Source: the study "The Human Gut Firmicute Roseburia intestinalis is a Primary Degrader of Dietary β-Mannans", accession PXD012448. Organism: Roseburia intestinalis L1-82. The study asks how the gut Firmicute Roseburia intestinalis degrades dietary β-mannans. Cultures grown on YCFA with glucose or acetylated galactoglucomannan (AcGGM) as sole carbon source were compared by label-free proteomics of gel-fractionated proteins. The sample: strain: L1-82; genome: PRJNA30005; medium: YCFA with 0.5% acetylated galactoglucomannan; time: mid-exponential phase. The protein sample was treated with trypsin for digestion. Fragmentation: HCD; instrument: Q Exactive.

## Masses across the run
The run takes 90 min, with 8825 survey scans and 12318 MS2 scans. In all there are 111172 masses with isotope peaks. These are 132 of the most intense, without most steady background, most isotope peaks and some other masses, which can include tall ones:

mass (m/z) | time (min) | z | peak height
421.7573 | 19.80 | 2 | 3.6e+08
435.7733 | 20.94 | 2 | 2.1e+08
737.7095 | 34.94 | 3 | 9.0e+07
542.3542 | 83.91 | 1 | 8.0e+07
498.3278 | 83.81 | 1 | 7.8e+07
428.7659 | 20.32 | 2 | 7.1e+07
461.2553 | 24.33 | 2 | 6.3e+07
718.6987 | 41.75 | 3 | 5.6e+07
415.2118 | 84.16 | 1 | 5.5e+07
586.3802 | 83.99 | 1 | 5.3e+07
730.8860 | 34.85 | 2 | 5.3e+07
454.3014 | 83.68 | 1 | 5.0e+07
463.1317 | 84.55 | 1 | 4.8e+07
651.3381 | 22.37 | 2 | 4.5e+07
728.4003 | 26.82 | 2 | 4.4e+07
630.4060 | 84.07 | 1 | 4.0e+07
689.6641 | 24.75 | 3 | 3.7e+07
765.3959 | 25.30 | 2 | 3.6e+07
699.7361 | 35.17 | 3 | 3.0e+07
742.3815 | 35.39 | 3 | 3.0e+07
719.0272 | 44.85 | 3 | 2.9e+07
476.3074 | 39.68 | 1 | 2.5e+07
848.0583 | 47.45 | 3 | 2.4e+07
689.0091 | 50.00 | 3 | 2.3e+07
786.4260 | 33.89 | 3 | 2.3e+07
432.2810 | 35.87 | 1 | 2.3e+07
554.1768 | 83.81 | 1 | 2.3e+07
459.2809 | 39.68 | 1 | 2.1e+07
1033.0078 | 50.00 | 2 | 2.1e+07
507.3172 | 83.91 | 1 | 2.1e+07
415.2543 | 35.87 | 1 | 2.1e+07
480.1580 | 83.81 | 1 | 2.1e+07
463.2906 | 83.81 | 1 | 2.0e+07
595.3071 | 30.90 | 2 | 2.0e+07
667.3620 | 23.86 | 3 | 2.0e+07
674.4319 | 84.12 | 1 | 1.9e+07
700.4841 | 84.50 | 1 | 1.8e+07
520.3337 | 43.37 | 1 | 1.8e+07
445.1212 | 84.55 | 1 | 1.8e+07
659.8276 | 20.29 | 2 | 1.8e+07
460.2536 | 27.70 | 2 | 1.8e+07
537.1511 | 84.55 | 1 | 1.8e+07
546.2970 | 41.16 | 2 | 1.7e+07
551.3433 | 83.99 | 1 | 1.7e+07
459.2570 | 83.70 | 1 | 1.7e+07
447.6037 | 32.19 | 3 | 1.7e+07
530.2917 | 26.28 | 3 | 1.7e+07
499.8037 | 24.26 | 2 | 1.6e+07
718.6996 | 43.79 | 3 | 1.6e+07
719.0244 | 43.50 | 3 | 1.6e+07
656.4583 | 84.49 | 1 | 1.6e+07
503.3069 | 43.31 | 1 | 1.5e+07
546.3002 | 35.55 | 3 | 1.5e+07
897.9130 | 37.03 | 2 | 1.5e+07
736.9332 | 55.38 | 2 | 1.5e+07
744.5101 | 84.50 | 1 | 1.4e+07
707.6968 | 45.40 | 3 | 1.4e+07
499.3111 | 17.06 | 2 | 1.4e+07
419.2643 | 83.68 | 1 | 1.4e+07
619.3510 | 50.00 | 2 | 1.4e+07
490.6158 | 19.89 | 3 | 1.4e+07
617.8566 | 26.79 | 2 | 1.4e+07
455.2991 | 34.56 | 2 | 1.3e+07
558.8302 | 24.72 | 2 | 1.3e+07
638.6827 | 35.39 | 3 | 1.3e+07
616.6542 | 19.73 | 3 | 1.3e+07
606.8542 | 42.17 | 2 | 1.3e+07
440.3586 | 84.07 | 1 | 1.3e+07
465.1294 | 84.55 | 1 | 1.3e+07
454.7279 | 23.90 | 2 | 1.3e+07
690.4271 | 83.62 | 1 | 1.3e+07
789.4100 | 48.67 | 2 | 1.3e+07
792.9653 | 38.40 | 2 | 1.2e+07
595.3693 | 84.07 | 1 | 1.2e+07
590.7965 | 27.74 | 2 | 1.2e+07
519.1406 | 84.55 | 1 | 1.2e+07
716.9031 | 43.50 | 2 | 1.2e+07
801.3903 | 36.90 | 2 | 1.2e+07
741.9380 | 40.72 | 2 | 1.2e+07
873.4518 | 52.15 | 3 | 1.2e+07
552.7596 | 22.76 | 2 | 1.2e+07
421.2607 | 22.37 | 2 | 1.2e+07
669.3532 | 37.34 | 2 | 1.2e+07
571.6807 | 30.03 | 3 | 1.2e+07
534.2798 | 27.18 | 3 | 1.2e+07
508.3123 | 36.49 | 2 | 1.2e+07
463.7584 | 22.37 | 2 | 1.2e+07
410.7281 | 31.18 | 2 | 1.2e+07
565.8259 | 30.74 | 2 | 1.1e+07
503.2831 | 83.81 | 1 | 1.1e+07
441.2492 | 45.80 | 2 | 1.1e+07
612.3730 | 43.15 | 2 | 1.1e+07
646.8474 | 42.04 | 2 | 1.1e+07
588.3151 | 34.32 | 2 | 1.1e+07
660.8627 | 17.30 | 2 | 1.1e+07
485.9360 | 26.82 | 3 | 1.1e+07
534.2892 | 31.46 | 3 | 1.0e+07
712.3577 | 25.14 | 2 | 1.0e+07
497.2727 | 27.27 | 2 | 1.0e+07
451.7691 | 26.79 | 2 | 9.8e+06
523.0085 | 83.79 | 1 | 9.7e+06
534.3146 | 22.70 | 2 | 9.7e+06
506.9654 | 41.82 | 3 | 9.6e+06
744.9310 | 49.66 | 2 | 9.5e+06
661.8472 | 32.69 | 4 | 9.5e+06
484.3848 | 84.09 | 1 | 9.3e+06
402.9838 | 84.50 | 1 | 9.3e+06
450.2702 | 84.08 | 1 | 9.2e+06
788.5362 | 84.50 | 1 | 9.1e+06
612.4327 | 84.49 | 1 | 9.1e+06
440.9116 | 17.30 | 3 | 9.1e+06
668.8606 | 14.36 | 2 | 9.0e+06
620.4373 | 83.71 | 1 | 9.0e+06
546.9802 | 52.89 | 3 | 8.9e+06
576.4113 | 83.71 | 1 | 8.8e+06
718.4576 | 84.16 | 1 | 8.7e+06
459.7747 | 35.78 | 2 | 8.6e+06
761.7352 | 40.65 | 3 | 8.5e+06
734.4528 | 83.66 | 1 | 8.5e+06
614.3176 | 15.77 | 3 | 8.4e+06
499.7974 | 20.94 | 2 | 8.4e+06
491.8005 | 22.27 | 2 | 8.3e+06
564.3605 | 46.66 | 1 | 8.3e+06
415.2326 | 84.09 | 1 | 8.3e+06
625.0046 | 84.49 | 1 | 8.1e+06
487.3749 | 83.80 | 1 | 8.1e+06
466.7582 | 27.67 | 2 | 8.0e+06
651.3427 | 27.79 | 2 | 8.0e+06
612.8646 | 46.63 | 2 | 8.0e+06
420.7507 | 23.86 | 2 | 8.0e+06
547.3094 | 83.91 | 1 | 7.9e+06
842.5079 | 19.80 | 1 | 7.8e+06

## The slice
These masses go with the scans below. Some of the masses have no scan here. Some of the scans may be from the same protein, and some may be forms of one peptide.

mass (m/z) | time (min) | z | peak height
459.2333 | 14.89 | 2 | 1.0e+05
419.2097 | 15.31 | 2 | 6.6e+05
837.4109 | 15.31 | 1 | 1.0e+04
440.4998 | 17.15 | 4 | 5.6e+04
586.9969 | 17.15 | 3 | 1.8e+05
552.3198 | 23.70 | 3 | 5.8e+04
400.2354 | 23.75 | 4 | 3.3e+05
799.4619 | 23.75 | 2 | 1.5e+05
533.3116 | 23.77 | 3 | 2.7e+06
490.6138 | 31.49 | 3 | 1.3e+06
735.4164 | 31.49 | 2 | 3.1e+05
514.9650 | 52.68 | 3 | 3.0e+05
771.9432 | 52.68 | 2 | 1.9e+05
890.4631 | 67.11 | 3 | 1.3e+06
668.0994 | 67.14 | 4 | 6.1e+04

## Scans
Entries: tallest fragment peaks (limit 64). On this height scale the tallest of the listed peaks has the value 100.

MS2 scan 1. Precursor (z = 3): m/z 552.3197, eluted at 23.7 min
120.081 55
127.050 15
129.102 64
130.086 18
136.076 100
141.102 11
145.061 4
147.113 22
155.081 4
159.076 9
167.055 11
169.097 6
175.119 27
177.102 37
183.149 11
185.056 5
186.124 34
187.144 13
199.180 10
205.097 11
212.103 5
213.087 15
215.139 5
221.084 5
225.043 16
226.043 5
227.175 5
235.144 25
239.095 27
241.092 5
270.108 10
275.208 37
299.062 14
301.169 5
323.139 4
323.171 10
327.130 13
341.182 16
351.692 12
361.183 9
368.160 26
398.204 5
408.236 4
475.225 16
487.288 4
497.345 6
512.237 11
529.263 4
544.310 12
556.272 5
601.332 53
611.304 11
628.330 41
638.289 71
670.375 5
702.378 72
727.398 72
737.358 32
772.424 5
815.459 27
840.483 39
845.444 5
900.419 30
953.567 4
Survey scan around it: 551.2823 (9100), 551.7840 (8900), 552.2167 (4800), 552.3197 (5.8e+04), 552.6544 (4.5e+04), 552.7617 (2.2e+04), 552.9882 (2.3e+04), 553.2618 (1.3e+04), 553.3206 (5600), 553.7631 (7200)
Identified fragments:
y1 147.11
y2 275.21
y4 487.29
y5 544.31
y6 601.33
y6++ 301.17
y7 702.38
y7++ 351.69
y8 815.46
y8++ 408.24
b4 529.26
b5 628.33
b6 727.40
b7 840.48
b8 953.57
y1-H2O 129.10
y1-NH3 130.09
y4-H2O++ 235.14
b4-NH3 512.24
b5-NH3 611.30
internal GGP 212.10
internal GPD 270.11
internal GGPD 327.13
internal PDK 341.18
internal GPDK 398.20
internal IK(cam)VV 497.35
Peptide: DDIK(cam)VVILTGGPDKK
Probability: 45%
Alternatives: (cam)-DDIKVVILTGGPDKK (20%)
Source protein: short-chain-enoyl-CoA hydratase (crt, C7G753), if the peptide is right

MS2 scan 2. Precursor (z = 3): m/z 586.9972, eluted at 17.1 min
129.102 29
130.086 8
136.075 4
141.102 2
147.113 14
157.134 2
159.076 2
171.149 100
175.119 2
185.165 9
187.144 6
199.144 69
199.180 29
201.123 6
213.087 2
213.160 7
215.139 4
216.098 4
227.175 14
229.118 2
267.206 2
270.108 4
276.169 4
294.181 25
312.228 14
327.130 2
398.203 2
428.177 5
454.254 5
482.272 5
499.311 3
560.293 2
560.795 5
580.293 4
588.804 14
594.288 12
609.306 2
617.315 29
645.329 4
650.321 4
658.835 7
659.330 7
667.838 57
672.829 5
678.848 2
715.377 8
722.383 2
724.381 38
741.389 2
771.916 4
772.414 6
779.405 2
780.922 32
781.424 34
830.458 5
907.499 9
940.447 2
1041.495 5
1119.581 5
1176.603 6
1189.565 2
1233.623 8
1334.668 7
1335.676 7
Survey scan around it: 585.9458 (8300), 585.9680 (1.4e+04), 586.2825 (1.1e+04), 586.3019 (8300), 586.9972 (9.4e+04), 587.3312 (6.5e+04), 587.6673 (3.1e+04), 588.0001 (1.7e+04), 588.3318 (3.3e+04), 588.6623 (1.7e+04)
Identified fragments:
y1 147.11
y2 294.18
y5 594.29
y6 779.41
y7 907.50
y7++ 454.25
y9 1119.58
y9++ 560.29
y10 1176.60
y10++ 588.80
y11 1233.62
y11++ 617.32
y12 1334.67
y12++ 667.84
y13++ 724.38
y14++ 780.92
y15++ 830.46
b2 199.14
b3 312.23
y1-H2O 129.10
y1-NH3 130.09
y2-H2O 276.17
y10-NH3++ 580.29
y12-H2O++ 658.84
y12-NH3++ 659.33
y13-H2O++ 715.38
y14-H2O++ 771.92
y14-NH3++ 772.41
a2 171.15
internal TG 159.08
internal VI-CO 185.17
internal LT-CO 187.14
internal IL-CO 199.18
internal PD 213.09
internal VI 213.16
internal LT 215.14
internal TGG 216.10
internal IL 227.18
internal GPD 270.11
internal GGPD 327.13
internal GPDK 398.20
y14++ 13C 781.42
y12 13C 1335.68
Peptide: VVILTGGPDKK(cam)GNEFK
Probability: 35%
Alternatives: VVILTGGPDK(cam)KGNEFK (35%)
Source protein: short-chain-enoyl-CoA hydratase (crt, C7G753), if the peptide is right

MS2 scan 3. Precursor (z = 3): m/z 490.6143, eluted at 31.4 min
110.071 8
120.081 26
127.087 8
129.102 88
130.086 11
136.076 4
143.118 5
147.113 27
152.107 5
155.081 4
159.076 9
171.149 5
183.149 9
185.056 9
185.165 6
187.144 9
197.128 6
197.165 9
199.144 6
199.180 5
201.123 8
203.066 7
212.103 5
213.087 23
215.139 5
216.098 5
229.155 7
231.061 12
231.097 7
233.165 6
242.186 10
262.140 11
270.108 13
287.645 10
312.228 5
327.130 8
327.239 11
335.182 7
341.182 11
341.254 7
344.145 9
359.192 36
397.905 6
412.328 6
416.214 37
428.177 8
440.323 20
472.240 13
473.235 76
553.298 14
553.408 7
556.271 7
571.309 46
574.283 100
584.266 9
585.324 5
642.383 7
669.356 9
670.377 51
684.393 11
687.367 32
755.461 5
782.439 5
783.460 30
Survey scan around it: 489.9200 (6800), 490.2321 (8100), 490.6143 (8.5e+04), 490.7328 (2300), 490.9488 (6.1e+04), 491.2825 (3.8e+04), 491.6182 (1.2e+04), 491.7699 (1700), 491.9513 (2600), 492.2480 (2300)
Identified fragments:
y1 147.11
y2 262.14
y3 359.19
y4 416.21
y5 473.24
y6 574.28
y6++ 287.65
y7 687.37
b2 231.06
b3 344.15
b4 472.24
b5 571.31
b6 670.38
b7 783.46
y1-H2O 129.10
y1-NH3 130.09
y3-H2O 341.18
y6-H2O 556.27
y7-H2O 669.36
y7-H2O++ 335.18
y8-H2O 782.44
b5-H2O 553.30
a2 203.07
a6 642.38
a7 755.46
internal GP-CO 127.09
internal GP 155.08
internal TG 159.08
internal VV-CO 171.15
internal LT-CO 187.14
internal LT-H2O 197.13
internal VV 199.14
internal GGP 212.10
internal PD 213.09
internal LT 215.14
internal TGG 216.10
internal IK 242.19
internal GPD 270.11
internal VVI 312.23
internal GGPD 327.13
internal KVV 327.24
internal IKV 341.25
internal IKVV 440.32
Peptide: DDIKVVILTGGPDK
Probability: 99%
Source protein: short-chain-enoyl-CoA hydratase (crt, C7G753)

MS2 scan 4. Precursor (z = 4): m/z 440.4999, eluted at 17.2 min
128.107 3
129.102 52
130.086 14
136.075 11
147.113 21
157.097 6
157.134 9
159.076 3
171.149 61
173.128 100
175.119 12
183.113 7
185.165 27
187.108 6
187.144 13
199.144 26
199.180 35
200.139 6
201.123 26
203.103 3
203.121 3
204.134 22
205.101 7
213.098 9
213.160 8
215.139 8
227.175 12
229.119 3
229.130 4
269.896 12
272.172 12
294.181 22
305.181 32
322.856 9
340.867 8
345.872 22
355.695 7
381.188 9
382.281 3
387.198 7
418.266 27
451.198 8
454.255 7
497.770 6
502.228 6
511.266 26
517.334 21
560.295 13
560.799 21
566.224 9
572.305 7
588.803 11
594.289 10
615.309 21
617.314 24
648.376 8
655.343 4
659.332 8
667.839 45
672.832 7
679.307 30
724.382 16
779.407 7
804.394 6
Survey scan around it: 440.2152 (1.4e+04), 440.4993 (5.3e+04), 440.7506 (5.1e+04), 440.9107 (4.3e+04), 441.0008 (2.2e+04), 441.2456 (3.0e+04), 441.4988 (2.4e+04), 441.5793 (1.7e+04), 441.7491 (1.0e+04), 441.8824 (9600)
Identified fragments:
y1 147.11
y2 294.18
y5 594.29
y6 779.41
y7++ 454.26
y9++ 560.30
y10++ 588.80
y11++ 617.31
y12++ 667.84
y13++ 724.38
b2 199.14
y1-H2O 129.10
y1-NH3 130.09
a2 171.15
Peptide: VVILTGGPDKK(cam)GNEFK
Probability: 65%
Source protein: short-chain-enoyl-CoA hydratase (crt, C7G753), if the peptide is right

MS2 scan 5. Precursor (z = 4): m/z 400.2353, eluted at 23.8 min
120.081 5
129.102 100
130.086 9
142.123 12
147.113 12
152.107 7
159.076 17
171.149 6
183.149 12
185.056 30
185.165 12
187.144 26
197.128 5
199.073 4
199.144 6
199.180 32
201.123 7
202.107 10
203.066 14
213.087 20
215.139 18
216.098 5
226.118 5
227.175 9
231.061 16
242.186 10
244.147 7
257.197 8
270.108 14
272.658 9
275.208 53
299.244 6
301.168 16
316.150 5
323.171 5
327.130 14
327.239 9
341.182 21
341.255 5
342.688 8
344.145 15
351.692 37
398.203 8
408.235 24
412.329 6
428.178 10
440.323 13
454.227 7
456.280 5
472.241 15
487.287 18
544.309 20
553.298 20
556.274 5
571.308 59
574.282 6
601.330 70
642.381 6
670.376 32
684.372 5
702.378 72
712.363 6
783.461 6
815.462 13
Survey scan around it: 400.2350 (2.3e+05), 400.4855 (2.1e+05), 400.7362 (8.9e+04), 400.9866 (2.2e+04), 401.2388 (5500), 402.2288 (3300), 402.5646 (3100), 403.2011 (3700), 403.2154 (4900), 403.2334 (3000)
Compared with scan 3, this peptide measures about 128.09 Da heavier. Recurring here: scan 3's b2, b3, b4, b5, b6, b7 and y1. Shifted by that mass, divided by the ion's charge: that scan's y3 to 487.29 (y4 here), y4 to 544.31 (y5 here), y5 to 601.33 (y6 here), y6 to 702.38 (y7 here), y6++ to 351.69 (y7++ here).
Identified fragments:
y1 147.11
y2 275.21
y4 487.29
y4++ 244.15
y5 544.31
y5++ 272.66
y6 601.33
y6++ 301.17
y7 702.38
y7++ 351.69
y8 815.46
y8++ 408.24
b2 231.06
b3 344.15
b4 472.24
b5 571.31
b6 670.38
b7 783.46
y1-H2O 129.10
y1-NH3 130.09
y2-H2O 257.20
y7-H2O 684.37
y7-H2O++ 342.69
b4-H2O 454.23
b5-H2O 553.30
a2 203.07
a3 316.15
a6 642.38
internal TG 159.08
internal VV-CO 171.15
internal LT-CO 187.14
internal LT-H2O 197.13
internal VV 199.14
internal IL-CO 199.18
internal PD 213.09
internal LT 215.14
internal TGG 216.10
internal IL 227.18
internal IK 242.19
internal GPD 270.11
internal GGPD 327.13
internal KVV 327.24
internal PDK 341.18
internal IKV 341.26
internal GPDK 398.20
internal IKVV 440.32
internal DIKV 456.28
Peptide: DDIKVVILTGGPDKK
Probability: 99%
Source protein: short-chain-enoyl-CoA hydratase (crt, C7G753)

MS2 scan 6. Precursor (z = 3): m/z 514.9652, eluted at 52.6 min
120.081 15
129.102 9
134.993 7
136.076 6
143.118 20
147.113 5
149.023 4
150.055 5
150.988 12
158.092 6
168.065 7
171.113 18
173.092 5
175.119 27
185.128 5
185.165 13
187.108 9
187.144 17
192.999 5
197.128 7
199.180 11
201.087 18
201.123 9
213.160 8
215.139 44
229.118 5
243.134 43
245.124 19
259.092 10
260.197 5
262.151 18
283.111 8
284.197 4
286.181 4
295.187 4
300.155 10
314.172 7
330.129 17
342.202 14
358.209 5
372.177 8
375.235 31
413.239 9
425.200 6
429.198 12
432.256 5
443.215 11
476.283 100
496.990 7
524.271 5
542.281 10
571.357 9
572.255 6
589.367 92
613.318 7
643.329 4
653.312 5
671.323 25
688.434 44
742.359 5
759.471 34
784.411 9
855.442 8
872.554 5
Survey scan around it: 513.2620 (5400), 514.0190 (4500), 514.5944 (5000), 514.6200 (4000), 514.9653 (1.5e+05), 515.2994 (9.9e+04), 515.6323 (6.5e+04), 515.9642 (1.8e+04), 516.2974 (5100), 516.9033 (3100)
Identified fragments:
y1 175.12
y2 262.15
y3 375.24
y4 476.28
y5 589.37
y5++ 295.19
y6 688.43
y7 759.47
y8 872.55
b2 243.13
b3 342.20
b4 413.24
b5 542.28
b6 671.32
b7 784.41
b8 855.44
y1-NH3 158.09
y2-NH3 245.12
y3-NH3 358.21
y5-H2O 571.36
y5-H2O++ 286.18
b5-H2O 524.27
b6-H2O 653.31
a2 215.14
a6 643.33
internal VA-CO 143.12
internal VA 171.11
internal AE-CO 173.09
internal IA 185.13
internal VL-CO 185.17
internal AE 201.09
internal IS 201.12
internal VL 213.16
internal EV 229.12
internal EE 259.09
internal IAV 284.20
internal EVA 300.16
internal EIA 314.17
internal AEE 330.13
internal EEI 372.18
internal EVAE 429.20
internal AEEI 443.22
Peptide: LEVAEEIAVLTISR
Probability: 99%
Source protein: short-chain-enoyl-CoA hydratase (crt, C7G753)

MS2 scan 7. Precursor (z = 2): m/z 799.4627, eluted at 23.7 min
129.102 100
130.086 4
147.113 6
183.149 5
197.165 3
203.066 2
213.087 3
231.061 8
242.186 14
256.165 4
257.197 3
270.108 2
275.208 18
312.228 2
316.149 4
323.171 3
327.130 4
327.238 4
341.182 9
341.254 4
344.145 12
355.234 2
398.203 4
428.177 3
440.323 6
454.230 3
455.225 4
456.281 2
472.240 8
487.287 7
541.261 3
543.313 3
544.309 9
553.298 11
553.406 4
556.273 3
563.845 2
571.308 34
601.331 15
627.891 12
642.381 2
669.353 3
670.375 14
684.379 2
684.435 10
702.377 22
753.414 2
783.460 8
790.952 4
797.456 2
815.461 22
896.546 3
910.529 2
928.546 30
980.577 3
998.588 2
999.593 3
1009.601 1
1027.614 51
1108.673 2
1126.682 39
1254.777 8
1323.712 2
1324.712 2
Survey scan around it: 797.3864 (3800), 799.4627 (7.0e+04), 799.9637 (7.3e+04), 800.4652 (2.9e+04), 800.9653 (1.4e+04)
Same neutral mass as scan 5, at another charge and at about the same time. The peaks in common include that scan's b7, y1, y2, y4, y5, y6, y7 and y8.
Identified fragments:
y1 147.11
y2 275.21
y4 487.29
y5 544.31
y6 601.33
y7 702.38
y8 815.46
y9 928.55
y10 1027.61
y11 1126.68
y11++ 563.85
y12 1254.78
y12++ 627.89
y13++ 684.44
b2 231.06
b3 344.15
b4 472.24
b5 571.31
b6 670.38
b7 783.46
b8 896.55
b13 1323.71
y1-H2O 129.10
y1-NH3 130.09
y2-H2O 257.20
y8-H2O 797.46
y9-H2O 910.53
y10-H2O 1009.60
y11-H2O 1108.67
b4-H2O 454.23
b5-H2O 553.30
a2 203.07
a3 316.15
a5 543.31
a6 642.38
precursor-NH3++ 790.95
internal PD 213.09
internal IK 242.19
internal GPD 270.11
internal VVI 312.23
internal GGPD 327.13
internal KVV 327.24
internal PDK 341.18
internal IKV 341.25
internal GPDK 398.20
internal IKVV 440.32
internal DIKV 456.28
b13 13C 1324.71
Peptide: DDIKVVILTGGPDKK
Probability: 99%
Source protein: short-chain-enoyl-CoA hydratase (crt, C7G753)

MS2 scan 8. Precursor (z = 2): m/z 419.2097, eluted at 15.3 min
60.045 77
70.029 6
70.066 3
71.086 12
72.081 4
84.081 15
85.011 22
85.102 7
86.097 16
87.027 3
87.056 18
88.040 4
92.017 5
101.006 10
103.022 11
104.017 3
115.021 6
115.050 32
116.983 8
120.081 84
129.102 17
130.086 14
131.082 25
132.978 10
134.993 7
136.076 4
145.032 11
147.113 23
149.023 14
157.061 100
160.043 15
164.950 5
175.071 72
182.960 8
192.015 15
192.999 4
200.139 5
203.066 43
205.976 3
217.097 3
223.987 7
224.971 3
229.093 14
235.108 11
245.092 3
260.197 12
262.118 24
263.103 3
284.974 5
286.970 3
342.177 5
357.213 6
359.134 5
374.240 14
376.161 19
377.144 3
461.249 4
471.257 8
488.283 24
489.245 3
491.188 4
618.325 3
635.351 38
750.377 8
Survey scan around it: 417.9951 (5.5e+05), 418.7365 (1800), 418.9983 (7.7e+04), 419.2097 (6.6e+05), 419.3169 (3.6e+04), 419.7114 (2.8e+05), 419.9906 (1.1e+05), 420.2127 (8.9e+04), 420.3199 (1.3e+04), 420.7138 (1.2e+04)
Identified fragments:
y1 147.11
y2 260.20
y3 374.24
y4 488.28
y5 635.35
y6 750.38
b2 203.07
y1-H2O 129.10
y1-NH3 130.09
y3-NH3 357.21
y4-NH3 471.26
y5-NH3 618.33
a1 60.05
a2 175.07
internal NN 229.09
internal DF-CO 235.11
internal FN 262.12
internal DF 263.10
internal NNL 342.18
internal FNN 376.16
internal DFN 377.14
internal FNNL 489.25
internal DFNN 491.19
imm(K-NH3) 84.08
imm(L/I) 86.10
imm(N) 87.06
imm(D) 88.04
imm(F) 120.08
Peptide: SDFNNLK
Probability: 99%
Source protein: short-chain-enoyl-CoA hydratase (crt, C7G753)

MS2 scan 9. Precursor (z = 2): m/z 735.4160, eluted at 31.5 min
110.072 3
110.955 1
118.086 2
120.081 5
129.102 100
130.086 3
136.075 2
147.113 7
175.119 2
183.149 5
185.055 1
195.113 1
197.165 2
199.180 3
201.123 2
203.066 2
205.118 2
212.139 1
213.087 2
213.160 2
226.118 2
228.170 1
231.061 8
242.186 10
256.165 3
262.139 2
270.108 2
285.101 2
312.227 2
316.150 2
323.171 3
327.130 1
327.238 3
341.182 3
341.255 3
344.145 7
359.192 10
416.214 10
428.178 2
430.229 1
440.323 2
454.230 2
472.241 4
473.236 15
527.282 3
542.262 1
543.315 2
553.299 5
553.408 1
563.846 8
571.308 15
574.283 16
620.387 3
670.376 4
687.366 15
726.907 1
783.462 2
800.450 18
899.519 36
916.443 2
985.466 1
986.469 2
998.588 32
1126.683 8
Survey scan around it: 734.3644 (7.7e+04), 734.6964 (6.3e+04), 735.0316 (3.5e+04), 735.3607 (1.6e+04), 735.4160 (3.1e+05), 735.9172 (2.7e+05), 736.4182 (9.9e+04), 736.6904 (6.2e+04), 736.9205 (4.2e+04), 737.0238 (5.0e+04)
The same neutral mass as scan 3, in a different charge state and at about the same time. Recurring here: scan 3's b7, y1, y2, y3, y4, y5, y6 and y7.
Identified fragments:
y1 147.11
y2 262.14
y3 359.19
y4 416.21
y5 473.24
y6 574.28
y7 687.37
y8 800.45
y9 899.52
y10 998.59
y11 1126.68
y11++ 563.85
y12++ 620.39
b2 231.06
b3 344.15
b4 472.24
b5 571.31
b6 670.38
b7 783.46
y1-H2O 129.10
y1-NH3 130.09
y3-H2O 341.18
b4-H2O 454.23
b5-H2O 553.30
a2 203.07
a3 316.15
a5 543.32
precursor-NH3++ 726.91
internal PD 213.09
internal VI 213.16
internal KV 228.17
internal IK 242.19
internal GPD 270.11
internal VVI 312.23
internal GGPD 327.13
internal KVV 327.24
internal IKV 341.26
internal IKVV 440.32
Peptide: DDIKVVILTGGPDK
Probability: 99%
Source protein: short-chain-enoyl-CoA hydratase (crt, C7G753)

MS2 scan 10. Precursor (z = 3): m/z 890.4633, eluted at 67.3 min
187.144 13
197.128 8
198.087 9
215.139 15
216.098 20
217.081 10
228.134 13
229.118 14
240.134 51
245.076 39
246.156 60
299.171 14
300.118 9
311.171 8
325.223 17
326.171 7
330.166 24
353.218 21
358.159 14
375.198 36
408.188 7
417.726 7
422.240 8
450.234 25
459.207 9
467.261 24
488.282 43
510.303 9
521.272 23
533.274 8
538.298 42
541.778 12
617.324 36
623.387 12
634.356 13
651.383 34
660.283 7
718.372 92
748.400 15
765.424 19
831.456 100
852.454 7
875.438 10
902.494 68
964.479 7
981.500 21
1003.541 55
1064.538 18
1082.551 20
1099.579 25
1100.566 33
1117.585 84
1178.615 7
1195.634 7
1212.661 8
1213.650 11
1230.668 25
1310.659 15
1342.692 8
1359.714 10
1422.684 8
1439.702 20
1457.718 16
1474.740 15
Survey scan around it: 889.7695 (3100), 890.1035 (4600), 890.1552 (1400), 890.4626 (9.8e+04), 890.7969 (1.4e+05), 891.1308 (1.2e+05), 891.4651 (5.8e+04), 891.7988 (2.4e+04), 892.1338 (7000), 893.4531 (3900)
Identified fragments:
y2 246.16
y3 375.20
y4 488.28
y5 617.32
y6 718.37
y7 831.46
y8 902.49
y9 1003.54
y10 1117.59
y11 1230.67
y12 1359.71
y13 1474.74
b3 240.13
b4 353.22
b5 467.26
b6 538.30
b7 651.38
b8 765.42
b9 852.45
b10 981.50
b11 1082.55
b12 1195.63
b13 1310.66
b14 1439.70
y10-H2O 1099.58
y10-NH3 1100.57
y11-H2O 1212.66
y11-NH3 1213.65
y12-NH3 1342.69
y13-NH3 1457.72
b5-NH3 450.23
b6-NH3 521.27
b7-NH3 634.36
b8-NH3 748.40
b10-NH3 964.48
b11-H2O 1064.54
b12-NH3 1178.62
b14-NH3 1422.68
a4 325.22
a6 510.30
a7 623.39
internal TL-CO 187.14
internal TL-H2O 197.13
internal NT-H2O 198.09
internal TL 215.14
internal NT 216.10
internal SE 217.08
internal LN 228.13
internal LD 229.12
internal DE 245.08
internal ALN 299.17
internal TLD 330.17
internal LDE 358.16
internal ETLD 459.21
Peptide: PAALNALNSETLDELNTALTEIEAR
Probability: 99%
Source protein: short-chain-enoyl-CoA hydratase (crt, C7G753)

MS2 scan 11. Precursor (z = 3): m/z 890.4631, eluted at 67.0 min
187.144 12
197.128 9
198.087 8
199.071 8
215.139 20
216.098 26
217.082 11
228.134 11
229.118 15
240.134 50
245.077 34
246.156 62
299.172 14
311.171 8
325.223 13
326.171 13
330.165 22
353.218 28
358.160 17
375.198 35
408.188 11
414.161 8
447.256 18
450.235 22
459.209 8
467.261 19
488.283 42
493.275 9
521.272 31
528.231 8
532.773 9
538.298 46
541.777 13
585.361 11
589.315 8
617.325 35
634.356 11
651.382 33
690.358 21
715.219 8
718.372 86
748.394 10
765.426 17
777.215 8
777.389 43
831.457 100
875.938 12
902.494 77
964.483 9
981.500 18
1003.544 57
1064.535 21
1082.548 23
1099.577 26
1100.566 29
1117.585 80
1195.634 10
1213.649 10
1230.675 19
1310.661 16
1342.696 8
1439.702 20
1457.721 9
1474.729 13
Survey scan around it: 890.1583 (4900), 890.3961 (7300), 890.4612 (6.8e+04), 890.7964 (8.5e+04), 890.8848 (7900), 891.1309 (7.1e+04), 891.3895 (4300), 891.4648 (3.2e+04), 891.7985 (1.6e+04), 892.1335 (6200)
Same precursor as scan 10 and at about the same time. Shared peaks include that scan's y5, y6, y7, y8, y9, y10, y11 and y13.
Identified fragments:
y2 246.16
y3 375.20
y4 488.28
y5 617.33
y6 718.37
y7 831.46
y8 902.49
y9 1003.54
y10 1117.59
y11 1230.68
y13 1474.73
b3 240.13
b4 353.22
b5 467.26
b6 538.30
b7 651.38
b8 765.43
b10 981.50
b11 1082.55
b12 1195.63
b13 1310.66
b14 1439.70
y10-H2O 1099.58
y10-NH3 1100.57
y11-NH3 1213.65
y12-NH3 1342.70
y13-NH3 1457.72
b5-NH3 450.24
b6-NH3 521.27
b7-NH3 634.36
b8-NH3 748.39
b11-H2O 1064.54
a4 325.22
internal TL-CO 187.14
internal TL-H2O 197.13
internal NT-H2O 198.09
internal SE-H2O 199.07
internal TL 215.14
internal NT 216.10
internal SE 217.08
internal LN 228.13
internal LD 229.12
internal DE 245.08
internal ALN 299.17
internal TLD 330.17
internal LDE 358.16
internal ETLD 459.21
Peptide: PAALNALNSETLDELNTALTEIEAR
Probability: 99%
Source protein: short-chain-enoyl-CoA hydratase (crt, C7G753)

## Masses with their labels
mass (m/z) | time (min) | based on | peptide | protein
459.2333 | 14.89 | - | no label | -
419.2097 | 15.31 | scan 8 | SDFNNLK | crt
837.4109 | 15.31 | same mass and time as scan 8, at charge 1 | SDFNNLK | crt
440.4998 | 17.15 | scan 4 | VVILTGGPDKK(cam)GNEFK (uncertain) | crt, if the peptide is right
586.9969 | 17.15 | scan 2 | VVILTGGPDKK(cam)GNEFK (only a guess) | crt, if the peptide is right
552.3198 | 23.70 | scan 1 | DDIK(cam)VVILTGGPDKK (only a guess) | crt, if the peptide is right
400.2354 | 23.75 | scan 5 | DDIKVVILTGGPDKK | crt
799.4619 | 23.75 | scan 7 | DDIKVVILTGGPDKK | crt
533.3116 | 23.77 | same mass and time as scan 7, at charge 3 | DDIKVVILTGGPDKK | crt
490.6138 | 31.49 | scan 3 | DDIKVVILTGGPDK | crt
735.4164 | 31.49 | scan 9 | DDIKVVILTGGPDK | crt
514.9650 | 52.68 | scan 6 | LEVAEEIAVLTISR | crt
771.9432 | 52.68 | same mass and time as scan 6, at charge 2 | LEVAEEIAVLTISR | crt
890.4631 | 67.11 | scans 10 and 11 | PAALNALNSETLDELNTALTEIEAR | crt
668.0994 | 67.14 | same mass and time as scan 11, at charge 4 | PAALNALNSETLDELNTALTEIEAR | crt

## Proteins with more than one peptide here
- Scans 3, 5, 6, 7, 8, 9, 10 and 11: 5 peptides of short-chain-enoyl-CoA hydratase (crt, C7G753). These scans cover residues 2-62 of its 267 residues. Scans 1, 2 and 4 may belong here too.